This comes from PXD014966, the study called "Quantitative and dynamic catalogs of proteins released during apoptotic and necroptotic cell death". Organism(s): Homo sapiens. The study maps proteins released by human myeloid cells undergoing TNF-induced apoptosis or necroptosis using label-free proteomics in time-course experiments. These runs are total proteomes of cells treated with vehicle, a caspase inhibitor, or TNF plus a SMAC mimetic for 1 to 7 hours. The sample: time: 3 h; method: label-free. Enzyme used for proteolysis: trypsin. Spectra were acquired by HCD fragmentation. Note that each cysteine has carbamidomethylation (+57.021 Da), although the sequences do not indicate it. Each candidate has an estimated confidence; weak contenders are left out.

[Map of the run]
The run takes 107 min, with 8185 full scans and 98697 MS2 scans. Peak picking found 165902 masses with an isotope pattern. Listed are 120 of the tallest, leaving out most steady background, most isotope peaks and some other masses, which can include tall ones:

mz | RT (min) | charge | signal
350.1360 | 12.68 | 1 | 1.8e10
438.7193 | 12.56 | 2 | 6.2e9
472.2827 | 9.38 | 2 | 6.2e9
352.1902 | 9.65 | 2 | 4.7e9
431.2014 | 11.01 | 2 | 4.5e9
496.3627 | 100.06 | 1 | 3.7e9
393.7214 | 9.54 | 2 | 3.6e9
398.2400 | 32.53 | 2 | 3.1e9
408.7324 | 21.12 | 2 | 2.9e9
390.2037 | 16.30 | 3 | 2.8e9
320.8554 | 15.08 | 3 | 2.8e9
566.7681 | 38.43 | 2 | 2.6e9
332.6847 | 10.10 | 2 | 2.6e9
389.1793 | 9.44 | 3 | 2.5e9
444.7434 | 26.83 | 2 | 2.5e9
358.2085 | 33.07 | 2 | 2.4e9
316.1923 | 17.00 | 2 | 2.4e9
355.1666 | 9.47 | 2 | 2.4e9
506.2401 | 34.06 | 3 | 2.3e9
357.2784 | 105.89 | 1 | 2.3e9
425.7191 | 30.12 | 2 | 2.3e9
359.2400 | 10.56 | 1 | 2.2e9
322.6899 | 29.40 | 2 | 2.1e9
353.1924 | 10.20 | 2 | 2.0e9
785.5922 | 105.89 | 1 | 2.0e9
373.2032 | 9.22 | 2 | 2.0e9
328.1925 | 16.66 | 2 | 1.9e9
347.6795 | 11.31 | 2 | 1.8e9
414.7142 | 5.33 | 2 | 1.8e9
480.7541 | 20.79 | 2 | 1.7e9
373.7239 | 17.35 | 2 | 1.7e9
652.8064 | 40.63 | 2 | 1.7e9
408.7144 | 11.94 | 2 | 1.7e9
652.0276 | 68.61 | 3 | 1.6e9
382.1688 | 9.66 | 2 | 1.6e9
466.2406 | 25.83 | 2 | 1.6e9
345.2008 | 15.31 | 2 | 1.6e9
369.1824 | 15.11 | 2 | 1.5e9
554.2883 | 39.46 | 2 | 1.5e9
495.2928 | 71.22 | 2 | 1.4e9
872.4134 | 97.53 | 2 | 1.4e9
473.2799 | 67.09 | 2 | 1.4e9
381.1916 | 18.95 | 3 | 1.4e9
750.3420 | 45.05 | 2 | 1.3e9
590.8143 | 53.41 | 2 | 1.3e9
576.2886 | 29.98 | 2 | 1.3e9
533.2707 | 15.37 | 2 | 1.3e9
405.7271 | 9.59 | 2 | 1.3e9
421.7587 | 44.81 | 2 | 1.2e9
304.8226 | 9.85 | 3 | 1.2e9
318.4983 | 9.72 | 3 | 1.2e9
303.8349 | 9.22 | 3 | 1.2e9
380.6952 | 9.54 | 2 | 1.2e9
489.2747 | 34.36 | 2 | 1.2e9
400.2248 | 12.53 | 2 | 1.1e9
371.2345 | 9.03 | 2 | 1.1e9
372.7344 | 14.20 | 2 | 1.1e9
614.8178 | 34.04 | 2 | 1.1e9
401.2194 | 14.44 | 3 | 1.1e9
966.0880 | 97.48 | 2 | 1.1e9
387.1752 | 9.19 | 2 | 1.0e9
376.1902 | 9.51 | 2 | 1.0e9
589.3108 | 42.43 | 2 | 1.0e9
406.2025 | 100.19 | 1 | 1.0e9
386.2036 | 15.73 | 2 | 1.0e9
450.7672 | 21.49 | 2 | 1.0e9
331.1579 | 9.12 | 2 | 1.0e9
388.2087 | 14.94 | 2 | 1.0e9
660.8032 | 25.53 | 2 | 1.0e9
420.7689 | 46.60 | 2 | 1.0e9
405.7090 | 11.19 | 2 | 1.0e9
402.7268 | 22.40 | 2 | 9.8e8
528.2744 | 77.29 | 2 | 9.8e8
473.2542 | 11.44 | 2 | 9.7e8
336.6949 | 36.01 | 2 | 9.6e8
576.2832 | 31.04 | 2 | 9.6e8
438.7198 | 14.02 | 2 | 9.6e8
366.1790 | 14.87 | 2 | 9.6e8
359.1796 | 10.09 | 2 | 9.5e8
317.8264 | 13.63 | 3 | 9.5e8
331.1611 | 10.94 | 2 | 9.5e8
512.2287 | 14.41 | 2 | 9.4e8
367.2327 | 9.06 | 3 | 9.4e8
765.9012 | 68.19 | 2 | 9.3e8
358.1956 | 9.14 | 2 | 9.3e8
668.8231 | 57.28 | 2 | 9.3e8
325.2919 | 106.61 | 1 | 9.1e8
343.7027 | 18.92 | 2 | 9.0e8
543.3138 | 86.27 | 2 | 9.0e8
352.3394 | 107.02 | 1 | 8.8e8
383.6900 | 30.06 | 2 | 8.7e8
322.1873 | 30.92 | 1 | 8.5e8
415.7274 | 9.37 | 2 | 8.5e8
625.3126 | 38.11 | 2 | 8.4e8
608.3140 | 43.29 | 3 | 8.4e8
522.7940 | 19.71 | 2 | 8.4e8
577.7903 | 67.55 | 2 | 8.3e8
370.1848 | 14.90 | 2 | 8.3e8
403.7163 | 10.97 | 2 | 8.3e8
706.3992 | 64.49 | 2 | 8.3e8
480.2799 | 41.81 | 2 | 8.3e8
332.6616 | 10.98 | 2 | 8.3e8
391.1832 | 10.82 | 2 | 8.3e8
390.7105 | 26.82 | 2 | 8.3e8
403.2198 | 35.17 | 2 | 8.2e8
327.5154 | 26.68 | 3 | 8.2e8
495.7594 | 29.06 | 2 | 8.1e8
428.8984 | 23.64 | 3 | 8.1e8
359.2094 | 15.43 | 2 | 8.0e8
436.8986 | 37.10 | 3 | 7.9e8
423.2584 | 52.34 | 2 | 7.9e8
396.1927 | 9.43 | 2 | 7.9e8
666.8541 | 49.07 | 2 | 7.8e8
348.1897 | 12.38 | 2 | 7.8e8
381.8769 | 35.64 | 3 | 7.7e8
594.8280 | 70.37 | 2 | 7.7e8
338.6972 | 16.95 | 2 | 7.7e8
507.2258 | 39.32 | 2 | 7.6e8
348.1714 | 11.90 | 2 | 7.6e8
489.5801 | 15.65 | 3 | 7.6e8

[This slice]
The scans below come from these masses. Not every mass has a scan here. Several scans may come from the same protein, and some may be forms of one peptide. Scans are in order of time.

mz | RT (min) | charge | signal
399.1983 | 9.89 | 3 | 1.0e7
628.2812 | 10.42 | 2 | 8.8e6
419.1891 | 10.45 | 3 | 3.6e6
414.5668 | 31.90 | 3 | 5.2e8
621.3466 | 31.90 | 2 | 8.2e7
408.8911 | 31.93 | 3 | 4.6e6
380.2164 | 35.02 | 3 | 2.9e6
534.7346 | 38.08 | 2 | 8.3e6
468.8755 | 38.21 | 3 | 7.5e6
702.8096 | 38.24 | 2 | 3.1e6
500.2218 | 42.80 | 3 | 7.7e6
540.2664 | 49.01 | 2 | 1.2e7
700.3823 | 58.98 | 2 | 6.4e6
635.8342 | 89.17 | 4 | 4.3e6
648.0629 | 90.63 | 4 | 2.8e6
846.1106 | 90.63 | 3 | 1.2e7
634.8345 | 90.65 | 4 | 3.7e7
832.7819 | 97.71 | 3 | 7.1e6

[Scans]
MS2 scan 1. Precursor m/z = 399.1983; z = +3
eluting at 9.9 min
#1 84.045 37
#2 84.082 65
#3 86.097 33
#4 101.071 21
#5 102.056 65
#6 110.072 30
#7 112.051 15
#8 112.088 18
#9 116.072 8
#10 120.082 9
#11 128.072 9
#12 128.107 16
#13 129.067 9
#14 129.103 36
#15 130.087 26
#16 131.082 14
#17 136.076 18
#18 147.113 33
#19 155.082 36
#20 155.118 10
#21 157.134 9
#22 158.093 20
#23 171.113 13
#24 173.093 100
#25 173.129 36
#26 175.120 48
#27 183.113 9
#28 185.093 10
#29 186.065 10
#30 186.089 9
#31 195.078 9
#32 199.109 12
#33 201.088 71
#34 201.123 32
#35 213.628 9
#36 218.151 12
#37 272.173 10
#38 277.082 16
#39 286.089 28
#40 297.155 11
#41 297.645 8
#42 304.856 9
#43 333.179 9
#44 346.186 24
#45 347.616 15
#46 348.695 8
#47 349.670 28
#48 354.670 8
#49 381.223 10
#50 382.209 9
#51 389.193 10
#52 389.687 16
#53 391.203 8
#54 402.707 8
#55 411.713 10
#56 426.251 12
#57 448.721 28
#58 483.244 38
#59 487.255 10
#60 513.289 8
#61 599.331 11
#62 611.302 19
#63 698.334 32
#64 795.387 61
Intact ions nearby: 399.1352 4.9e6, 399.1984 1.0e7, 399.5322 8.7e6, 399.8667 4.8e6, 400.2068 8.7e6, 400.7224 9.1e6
Labelled peaks: y1 +R at 175.12; y3 +GN at 346.19; y4 +H at 483.24; y5 +Q at 611.30; y6 +S at 698.33; y6^2 at 349.67; y7 +P at 795.39; y8^2 +T at 448.72; b2 +AE at 201.09; y1-17 at 158.09; y5-17^2 at 297.65; y7-18^2 at 389.19; y7-17^2 at 389.69; a2 at 173.09; immonium E-18 at 84.05; immonium Q at 101.07; immonium E at 102.06; immonium H at 110.07; immonium R-17 at 112.09
Top hit: AEVTPSQHGNR
Posterior probability: 99%
Source protein: Kelch-like ECH-associated protein 1 (KEAP1, Q14145)

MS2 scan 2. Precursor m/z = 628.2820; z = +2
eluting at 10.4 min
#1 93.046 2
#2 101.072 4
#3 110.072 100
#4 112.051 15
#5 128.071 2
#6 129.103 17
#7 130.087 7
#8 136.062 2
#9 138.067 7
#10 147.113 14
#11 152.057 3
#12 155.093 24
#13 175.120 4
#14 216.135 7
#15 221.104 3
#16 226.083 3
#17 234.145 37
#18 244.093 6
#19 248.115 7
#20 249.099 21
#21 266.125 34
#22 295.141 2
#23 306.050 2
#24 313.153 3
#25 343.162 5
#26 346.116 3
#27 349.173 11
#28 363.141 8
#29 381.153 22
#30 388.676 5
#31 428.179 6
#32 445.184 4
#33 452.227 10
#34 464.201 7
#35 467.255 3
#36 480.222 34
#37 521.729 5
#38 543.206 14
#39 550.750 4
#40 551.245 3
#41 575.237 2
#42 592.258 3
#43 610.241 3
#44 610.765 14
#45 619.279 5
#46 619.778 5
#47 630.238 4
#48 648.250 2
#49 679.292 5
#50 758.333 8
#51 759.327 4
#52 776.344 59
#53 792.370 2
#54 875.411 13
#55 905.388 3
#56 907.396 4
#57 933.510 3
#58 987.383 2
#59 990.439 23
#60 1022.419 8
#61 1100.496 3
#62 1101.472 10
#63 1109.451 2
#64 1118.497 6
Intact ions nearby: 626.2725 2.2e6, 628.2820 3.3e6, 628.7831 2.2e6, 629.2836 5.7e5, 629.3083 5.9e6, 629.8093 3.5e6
Labelled peaks: y1 +K at 147.11; y2 +S at 234.15; y3 +D at 349.17; y4 +D at 464.20; y5 +Q at 592.26; y6 +S at 679.29; y7 +P at 776.34; y7^2 at 388.68; y8 +V at 875.41; y9 +D at 990.44; y10 +Q at 1118.50; b2 +HQ at 266.13; b3 +D at 381.15; b4 +V at 480.22; b7 +PSQ at 792.37; b8 +D at 907.40; b9 +D at 1022.42; b10 +S at 1109.45; y1-18 at 129.10; y1-17 at 130.09; y2-18 at 216.14; y5-17 at 575.24; y7-18 at 758.33; y10-18 at 1100.50; y10-17 at 1101.47; y10-18^2 at 550.75; y10-17^2 at 551.25; b2-18 at 248.12; b2-17 at 249.10; b3-18 at 363.14; a4 at 452.23; p-18^2 at 619.28; int QD at 244.09; int PSQ-18 at 295.14; int PSQ at 313.15; int QDV at 343.16; int PSQD at 428.18; int PSQDD at 543.21; int PSQDDS at 630.24; immonium Q at 101.07; immonium H at 110.07; p-18^2 iso1 at 619.78
Top hit: HQDVPSQDDSK
Posterior probability: 99%
Source protein: L-aminoadipate-semialdehyde dehydrogenase-phosphopantetheinyl transferase (AASDHPPT, Q9NRN7)

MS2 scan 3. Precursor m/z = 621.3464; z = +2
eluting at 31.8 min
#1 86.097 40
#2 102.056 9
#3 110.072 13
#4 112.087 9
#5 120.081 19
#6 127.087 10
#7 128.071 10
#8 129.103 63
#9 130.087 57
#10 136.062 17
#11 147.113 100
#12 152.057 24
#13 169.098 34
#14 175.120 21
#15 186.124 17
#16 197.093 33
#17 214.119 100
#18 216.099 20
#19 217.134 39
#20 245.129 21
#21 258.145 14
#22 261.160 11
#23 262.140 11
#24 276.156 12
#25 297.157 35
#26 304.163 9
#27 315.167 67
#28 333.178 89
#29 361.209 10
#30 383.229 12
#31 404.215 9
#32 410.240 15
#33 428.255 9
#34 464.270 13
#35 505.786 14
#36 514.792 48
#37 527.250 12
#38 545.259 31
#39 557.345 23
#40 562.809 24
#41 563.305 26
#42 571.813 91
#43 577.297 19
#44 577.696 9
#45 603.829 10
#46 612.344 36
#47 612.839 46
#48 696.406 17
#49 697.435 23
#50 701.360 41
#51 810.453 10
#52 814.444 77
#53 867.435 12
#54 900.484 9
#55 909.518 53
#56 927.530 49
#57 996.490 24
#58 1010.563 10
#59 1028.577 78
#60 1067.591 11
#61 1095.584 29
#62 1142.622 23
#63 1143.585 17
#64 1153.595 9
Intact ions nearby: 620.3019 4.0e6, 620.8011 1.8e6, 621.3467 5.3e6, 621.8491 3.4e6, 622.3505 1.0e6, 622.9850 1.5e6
Labelled peaks: y1 +K at 147.11; y2 +E at 276.16; y3 +G at 333.18; y5 +PD at 545.26; y6 +R at 701.36; y7 +I at 814.44; y8 +L at 927.53; y8^2 at 464.27; y9 +T at 1028.58; y9^2 at 514.79; y10 +N at 1142.62; y10^2 at 571.81; b2 +VN at 214.12; b3 +T at 315.17; b4 +L at 428.26; b6 +IR at 697.44; b8 +PD at 909.52; b10 +GE at 1095.58; y1-18 at 129.10; y1-17 at 130.09; y2-18 at 258.15; y5-18 at 527.25; y9-18 at 1010.56; y9-18^2 at 505.79; y10-18^2 at 562.81; y10-17^2 at 563.31; b2-17 at 197.09; b3-18 at 297.16; b4-18 at 410.24; a2 at 186.12; a10 at 1067.59; p-18^2 at 612.34; p-17^2 at 612.84; int NT at 216.10; immonium L/I at 86.10; immonium E at 102.06; immonium R-17 at 112.09
Top hit: VNTLIRPDGEK
Posterior probability: 99%
Source protein: Large ribosomal subunit protein uL23 (RPL23A, P62750)

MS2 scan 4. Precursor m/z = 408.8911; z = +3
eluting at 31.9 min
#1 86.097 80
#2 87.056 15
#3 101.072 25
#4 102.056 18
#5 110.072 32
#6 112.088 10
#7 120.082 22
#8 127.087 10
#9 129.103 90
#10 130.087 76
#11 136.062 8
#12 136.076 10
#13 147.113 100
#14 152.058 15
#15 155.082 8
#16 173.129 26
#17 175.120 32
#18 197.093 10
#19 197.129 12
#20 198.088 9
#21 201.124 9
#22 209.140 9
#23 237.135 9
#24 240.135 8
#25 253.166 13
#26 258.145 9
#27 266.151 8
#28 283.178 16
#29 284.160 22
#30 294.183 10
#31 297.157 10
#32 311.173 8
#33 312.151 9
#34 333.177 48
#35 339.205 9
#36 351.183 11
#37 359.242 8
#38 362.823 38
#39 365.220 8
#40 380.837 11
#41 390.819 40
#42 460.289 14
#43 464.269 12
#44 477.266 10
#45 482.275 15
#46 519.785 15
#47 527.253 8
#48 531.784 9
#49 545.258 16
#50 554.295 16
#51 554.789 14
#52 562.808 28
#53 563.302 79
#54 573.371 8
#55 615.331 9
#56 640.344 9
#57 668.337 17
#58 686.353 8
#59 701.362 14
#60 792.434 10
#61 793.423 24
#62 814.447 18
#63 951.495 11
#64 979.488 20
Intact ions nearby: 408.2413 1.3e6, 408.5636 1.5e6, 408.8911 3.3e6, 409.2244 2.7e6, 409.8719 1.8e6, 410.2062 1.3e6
Compared with scan 3, the neutral mass is about 17.03 Da lighter. Shared peaks include that scan's y1, y3, y5, y6, y7 and y8^2. Shifted by that mass, divided by the ion's charge: that scan's b2 to 197.09, y10^2 to 563.30.
Labelled peaks: y1 +K at 147.11; y3 +GE at 333.18; y5 +PD at 545.26; y6 +R at 701.36; y6^2 at 351.18; y7 +I at 814.45; y8^2 +L at 464.27; y10^2 +N(-nh3)T at 563.30; b2 +VN(-nh3) at 197.09; y1-18 at 129.10; y1-17 at 130.09; y2-18 at 258.15; y5-18 at 527.25; y10-18^2 at 554.30; y10-17^2 at 554.79; int IRPD at 482.28; immonium L/I at 86.10; immonium E at 102.06; immonium R-17 at 112.09
Top hit: VN(-nh3)TLIRPDGEK
Posterior probability: 70%
Source protein: Large ribosomal subunit protein uL23 (RPL23A, P62750), if the peptide is right

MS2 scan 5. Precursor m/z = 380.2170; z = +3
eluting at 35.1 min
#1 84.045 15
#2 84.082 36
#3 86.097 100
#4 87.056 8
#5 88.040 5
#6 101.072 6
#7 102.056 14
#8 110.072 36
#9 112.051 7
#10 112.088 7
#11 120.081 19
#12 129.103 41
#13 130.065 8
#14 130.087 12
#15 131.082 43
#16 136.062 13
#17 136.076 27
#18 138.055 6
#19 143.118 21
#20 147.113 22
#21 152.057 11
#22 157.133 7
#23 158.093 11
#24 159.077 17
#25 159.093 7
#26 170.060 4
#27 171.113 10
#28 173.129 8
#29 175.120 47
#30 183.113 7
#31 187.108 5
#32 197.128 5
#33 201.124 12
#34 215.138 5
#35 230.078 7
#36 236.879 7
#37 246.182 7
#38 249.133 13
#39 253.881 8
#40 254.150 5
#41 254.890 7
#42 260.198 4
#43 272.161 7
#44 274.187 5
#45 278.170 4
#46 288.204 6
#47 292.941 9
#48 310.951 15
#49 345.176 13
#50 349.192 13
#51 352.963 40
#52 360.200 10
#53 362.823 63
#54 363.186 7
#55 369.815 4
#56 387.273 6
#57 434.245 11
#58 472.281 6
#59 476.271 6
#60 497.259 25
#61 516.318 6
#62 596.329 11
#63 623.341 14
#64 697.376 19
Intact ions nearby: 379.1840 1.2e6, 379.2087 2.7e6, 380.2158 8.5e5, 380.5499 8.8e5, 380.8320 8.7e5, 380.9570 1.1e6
Labelled peaks: y1 +R at 175.12; y3 +QG at 360.20; y4 +H at 497.26; y4^2 at 249.13; y5 +V at 596.33; y6 +T at 697.38; y6^2 at 349.19; y8^2 +GI at 434.25; b2 +SA at 159.08; b3 +L at 272.16; y1-17 at 158.09; b3-18 at 254.15; a2 at 131.08; immonium Q-17 at 84.05; immonium L/I at 86.10; immonium Q at 101.07; immonium H at 110.07; immonium R-17 at 112.09
Top hit: SALGITVHQGR
Posterior probability: 99%
Source protein: Kelch-like ECH-associated protein 1 (KEAP1, Q14145)

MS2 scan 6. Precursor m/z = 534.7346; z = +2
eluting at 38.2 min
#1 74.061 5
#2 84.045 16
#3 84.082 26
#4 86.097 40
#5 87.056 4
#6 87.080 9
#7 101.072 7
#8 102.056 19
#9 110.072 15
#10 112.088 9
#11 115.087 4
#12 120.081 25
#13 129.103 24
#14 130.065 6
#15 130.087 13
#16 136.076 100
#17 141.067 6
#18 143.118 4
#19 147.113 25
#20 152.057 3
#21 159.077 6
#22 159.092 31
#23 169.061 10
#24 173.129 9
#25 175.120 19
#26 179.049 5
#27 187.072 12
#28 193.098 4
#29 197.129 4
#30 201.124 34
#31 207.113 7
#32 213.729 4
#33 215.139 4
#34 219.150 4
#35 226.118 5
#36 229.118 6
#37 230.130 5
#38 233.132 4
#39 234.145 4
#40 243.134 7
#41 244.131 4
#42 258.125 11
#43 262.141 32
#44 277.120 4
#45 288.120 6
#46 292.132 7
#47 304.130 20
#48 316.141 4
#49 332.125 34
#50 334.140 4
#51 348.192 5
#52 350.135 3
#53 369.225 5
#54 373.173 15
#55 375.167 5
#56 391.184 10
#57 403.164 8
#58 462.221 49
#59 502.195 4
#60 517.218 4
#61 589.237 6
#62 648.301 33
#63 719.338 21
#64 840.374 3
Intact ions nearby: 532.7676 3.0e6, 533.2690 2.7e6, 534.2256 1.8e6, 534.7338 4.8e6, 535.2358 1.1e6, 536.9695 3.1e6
Labelled peaks: y1 +K at 147.11; y2 +D at 262.14; y3 +E at 391.18; y4 +A at 462.22; y5 +W at 648.30; y6 +A at 719.34; b2 +EG at 187.07; b3 +Y at 350.14; y1-18 at 129.10; y1-17 at 130.09; y2-18 at 244.13; y3-18 at 373.17; y5-17^2 at 316.14; b2-18 at 169.06; b3-18 at 332.13; b4-18 at 403.16; b5-18 at 589.24; a1 at 102.06; a2 at 159.08; int AW-28 at 230.13; int AW at 258.13; int GYA at 292.13; int WAED at 502.20; immonium E-18 at 84.05; immonium K-17 at 84.08; immonium Y at 136.08; immonium W at 159.09
Top hit: EGYAWAEDK
Posterior probability: 99%
Source protein: RNA-splicing ligase RtcB homolog (RTCB, Q9Y3I0)

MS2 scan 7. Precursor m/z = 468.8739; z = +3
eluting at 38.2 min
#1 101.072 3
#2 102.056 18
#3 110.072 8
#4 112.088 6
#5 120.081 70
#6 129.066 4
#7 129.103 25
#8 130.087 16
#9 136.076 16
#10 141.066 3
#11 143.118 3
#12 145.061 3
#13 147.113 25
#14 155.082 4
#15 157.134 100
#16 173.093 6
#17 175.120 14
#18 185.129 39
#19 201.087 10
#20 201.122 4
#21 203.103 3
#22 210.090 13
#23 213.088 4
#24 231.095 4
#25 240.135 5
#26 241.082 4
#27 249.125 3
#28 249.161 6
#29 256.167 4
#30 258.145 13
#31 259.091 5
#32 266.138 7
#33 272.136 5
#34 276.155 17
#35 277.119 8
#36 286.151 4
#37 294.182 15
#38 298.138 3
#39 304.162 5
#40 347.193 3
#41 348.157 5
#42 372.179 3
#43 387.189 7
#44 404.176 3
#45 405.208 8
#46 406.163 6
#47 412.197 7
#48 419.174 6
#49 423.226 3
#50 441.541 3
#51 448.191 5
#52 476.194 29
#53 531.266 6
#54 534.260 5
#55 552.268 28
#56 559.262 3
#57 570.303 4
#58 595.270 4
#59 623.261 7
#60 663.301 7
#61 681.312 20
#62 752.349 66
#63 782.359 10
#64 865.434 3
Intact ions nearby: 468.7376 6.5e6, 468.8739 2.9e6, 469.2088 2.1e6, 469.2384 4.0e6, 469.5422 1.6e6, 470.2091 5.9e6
Labelled peaks: y1 +K at 147.11; y2 +F at 294.18; y3 +E at 423.23; y4 +E at 552.27; y5 +E at 681.31; y6 +T at 782.36; b2 +RD at 272.14; b3 +M(ox) at 419.17; b3^2 at 210.09; b4 +G at 476.19; b5 +F at 623.26; y1-18 at 129.10; y1-17 at 130.09; y4-18 at 534.26; y5-18 at 663.30; b3-18^2 at 201.09; b4-64 at 412.20; b5-64 at 559.26; a5 at 595.27; int EEF at 406.16; immonium E at 102.06; immonium R-17 at 112.09; immonium F at 120.08
Top hit: RDM(ox)GFTEEEFK
Posterior probability: 99%
Source protein: Adenosine deaminase (ADA, P00813)

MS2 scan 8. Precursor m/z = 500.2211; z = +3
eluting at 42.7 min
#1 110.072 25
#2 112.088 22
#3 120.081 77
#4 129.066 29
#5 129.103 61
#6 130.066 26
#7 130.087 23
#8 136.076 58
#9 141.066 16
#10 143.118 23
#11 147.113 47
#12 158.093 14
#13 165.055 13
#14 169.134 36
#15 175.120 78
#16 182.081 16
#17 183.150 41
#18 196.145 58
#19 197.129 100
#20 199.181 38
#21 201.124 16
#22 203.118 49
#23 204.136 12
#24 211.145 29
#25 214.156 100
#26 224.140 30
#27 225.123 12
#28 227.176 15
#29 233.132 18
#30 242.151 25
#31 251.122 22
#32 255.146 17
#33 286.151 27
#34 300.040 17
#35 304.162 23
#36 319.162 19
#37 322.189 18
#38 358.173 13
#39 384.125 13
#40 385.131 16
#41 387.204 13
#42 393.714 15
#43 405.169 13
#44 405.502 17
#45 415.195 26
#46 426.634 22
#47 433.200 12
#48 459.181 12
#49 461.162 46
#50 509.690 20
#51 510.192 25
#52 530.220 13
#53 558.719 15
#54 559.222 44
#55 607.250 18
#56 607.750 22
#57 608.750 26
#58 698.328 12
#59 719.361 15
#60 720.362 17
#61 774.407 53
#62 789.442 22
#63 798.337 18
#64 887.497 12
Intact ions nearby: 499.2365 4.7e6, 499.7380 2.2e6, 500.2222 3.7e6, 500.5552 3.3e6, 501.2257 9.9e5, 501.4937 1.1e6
Labelled peaks: none made
Top hit: no reliable match

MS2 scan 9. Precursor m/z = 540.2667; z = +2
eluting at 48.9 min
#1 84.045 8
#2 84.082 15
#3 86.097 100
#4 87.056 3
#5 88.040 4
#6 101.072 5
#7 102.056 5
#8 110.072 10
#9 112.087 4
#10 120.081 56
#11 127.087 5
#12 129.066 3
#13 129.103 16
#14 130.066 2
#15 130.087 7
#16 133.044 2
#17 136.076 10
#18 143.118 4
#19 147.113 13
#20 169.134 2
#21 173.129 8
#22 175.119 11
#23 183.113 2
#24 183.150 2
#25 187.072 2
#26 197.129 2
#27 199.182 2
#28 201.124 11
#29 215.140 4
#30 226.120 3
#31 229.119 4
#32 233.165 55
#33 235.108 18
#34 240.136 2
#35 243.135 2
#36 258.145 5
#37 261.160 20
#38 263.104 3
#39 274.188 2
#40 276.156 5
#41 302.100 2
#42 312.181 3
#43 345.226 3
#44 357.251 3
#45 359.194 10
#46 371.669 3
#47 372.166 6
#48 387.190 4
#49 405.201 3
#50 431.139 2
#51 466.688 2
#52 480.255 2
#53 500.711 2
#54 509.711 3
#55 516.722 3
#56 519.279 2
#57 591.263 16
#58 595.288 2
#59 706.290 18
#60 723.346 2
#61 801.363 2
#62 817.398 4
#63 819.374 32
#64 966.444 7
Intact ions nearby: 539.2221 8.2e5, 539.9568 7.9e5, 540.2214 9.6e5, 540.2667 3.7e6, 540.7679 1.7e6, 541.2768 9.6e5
Labelled peaks: y1 +K at 147.11; y2 +E at 276.16; y3 +E at 405.20; y5 +GE at 591.26; y6 +D at 706.29; y7 +L at 819.37; y8 +F at 966.44; b2 +LF at 261.16; y1-18 at 129.10; y1-17 at 130.09; y2-18 at 258.15; y3-18 at 387.19; y7-18 at 801.36; a2 at 233.17; int GE at 187.07; int LD-28 at 201.12; int LD at 229.12; int DGE at 302.10; int DGEE at 431.14; immonium E-18 at 84.05; immonium K-17 at 84.08; immonium L/I at 86.10; immonium D at 88.04; immonium E at 102.06; immonium F at 120.08
Top hit: LFLDGEEEK
Posterior probability: 99%
Source protein: L-aminoadipate-semialdehyde dehydrogenase-phosphopantetheinyl transferase (AASDHPPT, Q9NRN7)

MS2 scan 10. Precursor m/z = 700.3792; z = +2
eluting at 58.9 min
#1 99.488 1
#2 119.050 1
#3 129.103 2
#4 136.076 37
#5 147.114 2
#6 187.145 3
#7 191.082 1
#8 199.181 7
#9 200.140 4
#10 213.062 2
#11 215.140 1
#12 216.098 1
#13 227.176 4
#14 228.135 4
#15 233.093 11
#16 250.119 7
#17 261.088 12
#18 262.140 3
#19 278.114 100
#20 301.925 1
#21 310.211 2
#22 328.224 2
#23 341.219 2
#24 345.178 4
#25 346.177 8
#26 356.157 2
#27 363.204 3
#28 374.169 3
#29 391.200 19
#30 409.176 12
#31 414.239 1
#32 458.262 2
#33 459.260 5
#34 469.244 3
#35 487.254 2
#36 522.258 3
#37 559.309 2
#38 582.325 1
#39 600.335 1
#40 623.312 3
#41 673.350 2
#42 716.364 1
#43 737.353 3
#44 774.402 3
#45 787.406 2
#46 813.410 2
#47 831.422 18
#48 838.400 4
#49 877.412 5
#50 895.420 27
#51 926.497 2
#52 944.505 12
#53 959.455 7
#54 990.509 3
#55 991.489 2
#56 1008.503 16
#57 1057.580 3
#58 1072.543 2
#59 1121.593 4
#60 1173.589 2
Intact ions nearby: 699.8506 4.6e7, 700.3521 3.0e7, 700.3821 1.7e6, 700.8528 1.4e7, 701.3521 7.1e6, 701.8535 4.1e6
Labelled peaks: y6 at 716.36; y7 +A at 787.41; y9 +GD at 959.46; y10 +I at 1072.54; y11 +T at 1173.59; b2 +LL at 227.18; b3 +T at 328.22; b3-18 at 310.21; a2 at 199.18
Top hit: LLTIGDANGEIQR
Posterior probability: 90%
Source protein: Histone-arginine methyltransferase CARM1 (CARM1, Q86X55)
Probably mixed in: YNILGTNTIM(ox)DK (2+), giving y1 at 147.11; y2 at 262.14; b2 at 278.11; b3 at 391.20; y3 at 409.18; y4 at 522.26; y5 at 623.31; y6 at 737.35; y7 at 838.40; y8 at 895.42; y9 at 1008.50; y10 at 1121.59

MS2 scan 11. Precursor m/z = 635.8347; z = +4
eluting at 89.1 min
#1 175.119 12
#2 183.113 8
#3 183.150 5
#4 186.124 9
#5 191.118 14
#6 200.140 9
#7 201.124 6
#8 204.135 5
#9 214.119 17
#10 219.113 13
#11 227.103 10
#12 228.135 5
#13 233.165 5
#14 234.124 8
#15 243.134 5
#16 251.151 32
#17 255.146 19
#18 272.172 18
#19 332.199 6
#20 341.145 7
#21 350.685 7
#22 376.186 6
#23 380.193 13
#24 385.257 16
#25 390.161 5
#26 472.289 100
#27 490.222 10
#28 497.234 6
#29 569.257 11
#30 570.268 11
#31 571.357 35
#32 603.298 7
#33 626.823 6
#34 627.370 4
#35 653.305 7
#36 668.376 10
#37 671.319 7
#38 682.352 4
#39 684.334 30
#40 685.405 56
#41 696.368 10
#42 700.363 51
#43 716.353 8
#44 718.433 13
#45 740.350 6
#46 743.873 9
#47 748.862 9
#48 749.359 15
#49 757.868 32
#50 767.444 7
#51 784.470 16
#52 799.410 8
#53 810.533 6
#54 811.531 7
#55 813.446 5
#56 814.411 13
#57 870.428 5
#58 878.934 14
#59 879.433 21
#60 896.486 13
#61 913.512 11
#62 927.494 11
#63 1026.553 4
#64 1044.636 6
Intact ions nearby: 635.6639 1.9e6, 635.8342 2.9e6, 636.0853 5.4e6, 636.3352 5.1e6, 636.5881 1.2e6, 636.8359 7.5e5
Labelled peaks: y1 +R at 175.12; y2 +P at 272.17; y3 +L at 385.26; y4 +S at 472.29; y5 +V at 571.36; y6 +N at 685.41; y7 +V at 784.47; y8 +E at 913.51; b2 +LH at 251.15; b3 +E at 380.19; b4 +W(kyn) at 570.27; b5 +T at 671.32; b6 +K at 799.41; b10^2 at 626.82; b11^2 +D at 684.33; b12^2 +F at 757.87; b13^2 +I at 814.41; b14^2 +E at 878.93; y2-17 at 255.15; y4-17^2 at 228.14; y6-17 at 668.38; y7-17 at 767.44; y8-17 at 896.49; b5-18 at 653.31; b7-17 at 879.43; b12-18^2 at 748.86; b12-17^2 at 749.36; int SL-18 at 183.11; int VN-28 at 186.12; int SL at 201.12; int VN at 214.12; int PE at 227.10; int IE at 243.13; int PEN at 341.15; int LDF at 376.19; int PENLD at 569.26
Top hit: LHEW(kyn)TKPENLDFIEVNVSLPR
Posterior probability: 90%
Source protein: Leukocyte elastase inhibitor (SERPINB1, P30740)

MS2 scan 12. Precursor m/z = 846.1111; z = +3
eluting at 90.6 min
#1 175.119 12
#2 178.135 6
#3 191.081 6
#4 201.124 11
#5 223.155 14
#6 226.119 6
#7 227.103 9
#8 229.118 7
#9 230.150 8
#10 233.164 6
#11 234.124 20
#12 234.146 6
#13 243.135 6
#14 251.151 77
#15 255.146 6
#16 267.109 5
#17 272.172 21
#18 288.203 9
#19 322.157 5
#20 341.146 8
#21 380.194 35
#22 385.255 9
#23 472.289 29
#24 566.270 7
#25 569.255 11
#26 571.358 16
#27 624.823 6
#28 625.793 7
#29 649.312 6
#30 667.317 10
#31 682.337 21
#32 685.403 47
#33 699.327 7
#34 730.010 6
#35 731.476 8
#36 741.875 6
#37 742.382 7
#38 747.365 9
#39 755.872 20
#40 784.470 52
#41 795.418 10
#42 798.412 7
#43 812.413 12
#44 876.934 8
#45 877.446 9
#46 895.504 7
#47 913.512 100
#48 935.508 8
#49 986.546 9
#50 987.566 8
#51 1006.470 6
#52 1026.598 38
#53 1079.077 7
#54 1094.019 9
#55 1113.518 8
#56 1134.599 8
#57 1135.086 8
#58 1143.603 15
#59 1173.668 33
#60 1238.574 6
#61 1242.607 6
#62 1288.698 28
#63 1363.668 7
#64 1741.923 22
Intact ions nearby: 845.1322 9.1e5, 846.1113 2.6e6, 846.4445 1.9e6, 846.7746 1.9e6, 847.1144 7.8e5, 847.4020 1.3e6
Relative to scan 11, this peptide measures about 4.00 Da lighter. Shared peaks include scan 11's y1, y2, y3, y4, y5, y6, y7 and y8. Shifted by that mass, divided by the ion's charge: scan 11's b4 to 566.27, b5 to 667.32, b6 to 795.42, b10^2 to 624.82, b11^2 to 682.34.
Labelled peaks: y1 +R at 175.12; y2 +P at 272.17; y3 +L at 385.26; y4 +S at 472.29; y5 +V at 571.36; y6 +N at 685.40; y7 +V at 784.47; y8 +E at 913.51; y9 +I at 1026.60; y10 +F at 1173.67; y11 +D at 1288.70; y15 at 1741.92; y16^2 +K at 935.51; y18^2 +WT at 1079.08; y19^2 +E at 1143.60; b2 +LH at 251.15; b3 +E at 380.19; b4 +W at 566.27; b5 +T at 667.32; b6 +K at 795.42; b10^2 at 624.82; b11 +D at 1363.67; b11^2 at 682.34; b12^2 +F at 755.87; b13^2 +I at 812.41; b14^2 +E at 876.93; y2-17 at 255.15; y8-18 at 895.50; y19-18^2 at 1134.60; y19-17^2 at 1135.09; b5-18 at 649.31; b12-17^2 at 747.37; a2 at 223.16; int SL at 201.12; int PE at 227.10; int LD at 229.12; int TK at 230.15; int IE at 243.14; int HE at 267.11; int PEN at 341.15; int PENLD at 569.26
Top hit: LHEWTKPENLDFIEVNVSLPR
Posterior probability: 99%
Source protein: Leukocyte elastase inhibitor (SERPINB1, P30740)

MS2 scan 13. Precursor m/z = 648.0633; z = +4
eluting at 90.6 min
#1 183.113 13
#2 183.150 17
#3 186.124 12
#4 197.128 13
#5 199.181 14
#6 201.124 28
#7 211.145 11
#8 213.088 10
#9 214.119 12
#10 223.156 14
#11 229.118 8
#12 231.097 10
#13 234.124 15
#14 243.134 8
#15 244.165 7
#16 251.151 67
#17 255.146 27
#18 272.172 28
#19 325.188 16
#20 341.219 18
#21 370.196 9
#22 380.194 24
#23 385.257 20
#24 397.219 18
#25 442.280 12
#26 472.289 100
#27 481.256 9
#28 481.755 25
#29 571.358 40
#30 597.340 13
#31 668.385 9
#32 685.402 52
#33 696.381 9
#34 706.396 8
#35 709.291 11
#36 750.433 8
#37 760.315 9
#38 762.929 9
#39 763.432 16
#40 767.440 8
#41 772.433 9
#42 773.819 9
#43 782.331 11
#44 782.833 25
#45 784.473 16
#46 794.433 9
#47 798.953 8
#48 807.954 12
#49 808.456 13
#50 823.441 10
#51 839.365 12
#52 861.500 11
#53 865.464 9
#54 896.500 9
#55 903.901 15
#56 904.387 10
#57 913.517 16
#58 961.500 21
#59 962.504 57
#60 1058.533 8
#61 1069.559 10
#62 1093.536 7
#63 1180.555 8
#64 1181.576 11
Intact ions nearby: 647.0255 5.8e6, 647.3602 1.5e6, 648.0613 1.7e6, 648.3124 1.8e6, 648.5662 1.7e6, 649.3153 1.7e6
Compared with scan 12, this peptide measures about 52.91 Da heavier. Recurring here: scan 12's b3, y2, y3, y4, y5, y6, y7 and y8. Shifted by that mass, divided by the ion's charge: scan 12's b12^2 to 782.33.
Labelled peaks: y2 +PR at 272.17; y3 +L at 385.26; y4 +S at 472.29; y5 +V at 571.36; y6 +N at 685.40; y7 +V at 784.47; y8 +E at 913.52; b2 +LH at 251.15; b3 +E at 380.19; b12^2 at 782.33; y2-17 at 255.15; y7-17 at 767.44; b12-17^2 at 773.82; a2 at 223.16; int SL-18 at 183.11; int LP-28 at 183.15; int VN-28 at 186.12; int SL at 201.12; int LP at 211.15; int VN at 214.12; int LD at 229.12; int IE at 243.13
Top hit: LHEWTKPENLDFIEVNVSLPR, carrying an iron(III) ion in place of three protons (+52.911 Da) at an undetermined site
Posterior probability: 90%
Source protein: Leukocyte elastase inhibitor (SERPINB1, P30740)

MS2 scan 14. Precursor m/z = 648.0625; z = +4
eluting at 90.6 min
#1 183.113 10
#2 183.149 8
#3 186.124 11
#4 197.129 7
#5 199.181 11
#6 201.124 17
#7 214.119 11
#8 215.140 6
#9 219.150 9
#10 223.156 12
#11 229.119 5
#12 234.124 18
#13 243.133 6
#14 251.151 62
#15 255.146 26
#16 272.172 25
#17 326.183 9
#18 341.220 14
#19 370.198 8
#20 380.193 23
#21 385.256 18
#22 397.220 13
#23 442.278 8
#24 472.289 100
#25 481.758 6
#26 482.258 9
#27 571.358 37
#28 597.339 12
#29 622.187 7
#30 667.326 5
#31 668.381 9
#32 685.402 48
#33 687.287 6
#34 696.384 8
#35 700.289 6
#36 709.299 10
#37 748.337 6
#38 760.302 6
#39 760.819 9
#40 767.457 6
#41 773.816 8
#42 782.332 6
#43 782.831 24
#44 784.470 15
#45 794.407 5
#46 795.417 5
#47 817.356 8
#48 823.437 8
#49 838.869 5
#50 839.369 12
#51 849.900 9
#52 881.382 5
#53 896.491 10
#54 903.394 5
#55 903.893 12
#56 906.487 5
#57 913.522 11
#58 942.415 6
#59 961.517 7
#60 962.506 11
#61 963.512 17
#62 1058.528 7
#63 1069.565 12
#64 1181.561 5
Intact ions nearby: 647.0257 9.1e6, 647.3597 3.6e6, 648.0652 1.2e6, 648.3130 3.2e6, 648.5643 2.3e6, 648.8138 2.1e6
The same precursor as scan 13 and at about the same time. Shared peaks include that scan's b3, b12^2, y2, y3, y4, y5, y6 and y7.
Labelled peaks: y2 +PR at 272.17; y3 +L at 385.26; y4 +S at 472.29; y5 +V at 571.36; y6 +N at 685.40; y7 +V at 784.47; b2 +LH at 251.15; b3 +E at 380.19; b5 +WT at 667.33; b6 +K at 795.42; b12^2 at 782.33; b13^2 +I at 838.87; b14^2 +E at 903.39; y2-17 at 255.15; y6-17 at 668.38; y8-17 at 896.49; b12-17^2 at 773.82; a2 at 223.16; int SL-18 at 183.11; int VN-28 at 186.12; int SL at 201.12; int VN at 214.12; int IE-28 at 215.14; int LD at 229.12; int IE at 243.13
Top hit: LHEWTKPENLDFIEVNVSLPR, carrying an iron(III) ion in place of three protons (+52.911 Da) at an undetermined site
Posterior probability: 90%
Source protein: Leukocyte elastase inhibitor (SERPINB1, P30740)

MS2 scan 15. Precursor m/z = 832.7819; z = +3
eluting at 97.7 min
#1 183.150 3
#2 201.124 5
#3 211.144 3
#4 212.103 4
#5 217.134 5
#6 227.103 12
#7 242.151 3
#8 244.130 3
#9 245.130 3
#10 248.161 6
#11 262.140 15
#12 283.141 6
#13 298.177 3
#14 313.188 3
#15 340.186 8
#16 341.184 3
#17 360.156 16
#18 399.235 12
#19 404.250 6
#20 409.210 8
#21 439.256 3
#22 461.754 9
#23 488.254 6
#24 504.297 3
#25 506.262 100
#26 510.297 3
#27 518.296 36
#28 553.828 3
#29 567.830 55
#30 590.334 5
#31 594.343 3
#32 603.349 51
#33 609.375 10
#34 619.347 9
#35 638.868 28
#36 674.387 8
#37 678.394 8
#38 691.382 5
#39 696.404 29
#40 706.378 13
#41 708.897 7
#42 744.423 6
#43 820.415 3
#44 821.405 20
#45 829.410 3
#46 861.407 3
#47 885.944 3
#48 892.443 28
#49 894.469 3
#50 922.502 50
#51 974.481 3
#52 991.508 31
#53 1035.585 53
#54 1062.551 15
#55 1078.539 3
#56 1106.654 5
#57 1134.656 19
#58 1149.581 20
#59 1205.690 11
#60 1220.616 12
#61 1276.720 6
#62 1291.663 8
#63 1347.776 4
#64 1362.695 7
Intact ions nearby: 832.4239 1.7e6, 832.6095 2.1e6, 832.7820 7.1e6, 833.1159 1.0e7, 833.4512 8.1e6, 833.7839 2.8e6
Labelled peaks: y2 +DK at 262.14; y3 +F at 409.21; y4 +P at 506.26; y5 +L at 619.35; y6 +S at 706.38; y7 +D at 821.41; y8 +A at 892.44; y9 +V at 991.51; y10 +A at 1062.55; y11 +S at 1149.58; y12 +A at 1220.62; y13 +A at 1291.66; y14 +A at 1362.70; b3 +RIE at 399.24; b5 +PL at 609.38; b6 +S at 696.40; b8 +PE at 922.50; b8^2 at 461.75; b9 +L at 1035.59; b9^2 at 518.30; b10 +V at 1134.66; b10^2 at 567.83; b11 +A at 1205.69; b11^2 at 603.35; b12 +A at 1276.72; b12^2 at 638.87; b13 +A at 1347.78; b13^2 at 674.39; y2-18 at 244.13; y4-18 at 488.25; y9-17 at 974.48; b6-18 at 678.39; b11-18^2 at 594.34; b14-18^2 at 708.90; b15-18^2 at 744.42; a10 at 1106.65; int PL-28 at 183.15; int LS at 201.12; int PL at 211.14; int PF-28 at 217.13; int EP at 227.10; int VAA at 242.15; int PF at 245.13; int PLS at 298.18; int VAAA at 313.19; int IEP at 340.19; int PFD at 360.16; int PELV at 439.26; int PELVA at 510.30
Top hit: RIEPLSPELVAAASAVADSLPFDK
Posterior probability: 99%
Source protein: Small ribosomal subunit protein mS31 (MRPS31, Q92665)

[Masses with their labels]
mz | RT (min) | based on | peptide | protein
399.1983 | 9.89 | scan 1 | AEVTPSQHGNR | KEAP1
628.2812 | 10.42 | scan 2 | HQDVPSQDDSK | AASDHPPT
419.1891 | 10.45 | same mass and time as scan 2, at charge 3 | HQDVPSQDDSK | AASDHPPT
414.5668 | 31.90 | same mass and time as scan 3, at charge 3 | VNTLIRPDGEK | RPL23A
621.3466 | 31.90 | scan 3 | VNTLIRPDGEK | RPL23A
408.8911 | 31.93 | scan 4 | VN(-nh3)TLIRPDGEK (uncertain) | RPL23A, if the peptide is right
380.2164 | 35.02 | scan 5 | SALGITVHQGR | KEAP1
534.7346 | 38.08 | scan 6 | EGYAWAEDK | RTCB
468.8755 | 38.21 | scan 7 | RDM(ox)GFTEEEFK | ADA
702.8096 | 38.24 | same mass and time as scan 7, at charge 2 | RDM(ox)GFTEEEFK | ADA
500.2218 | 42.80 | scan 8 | unassigned | -
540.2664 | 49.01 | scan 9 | LFLDGEEEK | AASDHPPT
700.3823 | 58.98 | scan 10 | LLTIGDANGEIQR | CARM1
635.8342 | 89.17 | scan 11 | LHEW(kyn)TKPENLDFIEVNVSLPR | SERPINB1
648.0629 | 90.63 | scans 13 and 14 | LHEWTKPENLDFIEVNVSLPR + an iron(III) ion in place of three protons (+52.911 Da) (site open) | SERPINB1
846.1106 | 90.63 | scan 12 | LHEWTKPENLDFIEVNVSLPR | SERPINB1
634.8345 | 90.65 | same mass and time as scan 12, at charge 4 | LHEWTKPENLDFIEVNVSLPR | SERPINB1
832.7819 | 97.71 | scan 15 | RIEPLSPELVAAASAVADSLPFDK | MRPS31

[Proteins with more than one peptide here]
- Scans 1 and 5: 2 peptides of Kelch-like ECH-associated protein 1 (KEAP1, Q14145). These scans cover residues 40-50 and 555-565 of its 624 residues.
- Scans 2 and 9: 2 peptides of L-aminoadipate-semialdehyde dehydrogenase-phosphopantetheinyl transferase (AASDHPPT, Q9NRN7). These scans cover residues 218-226 and 253-263 of its 309 residues.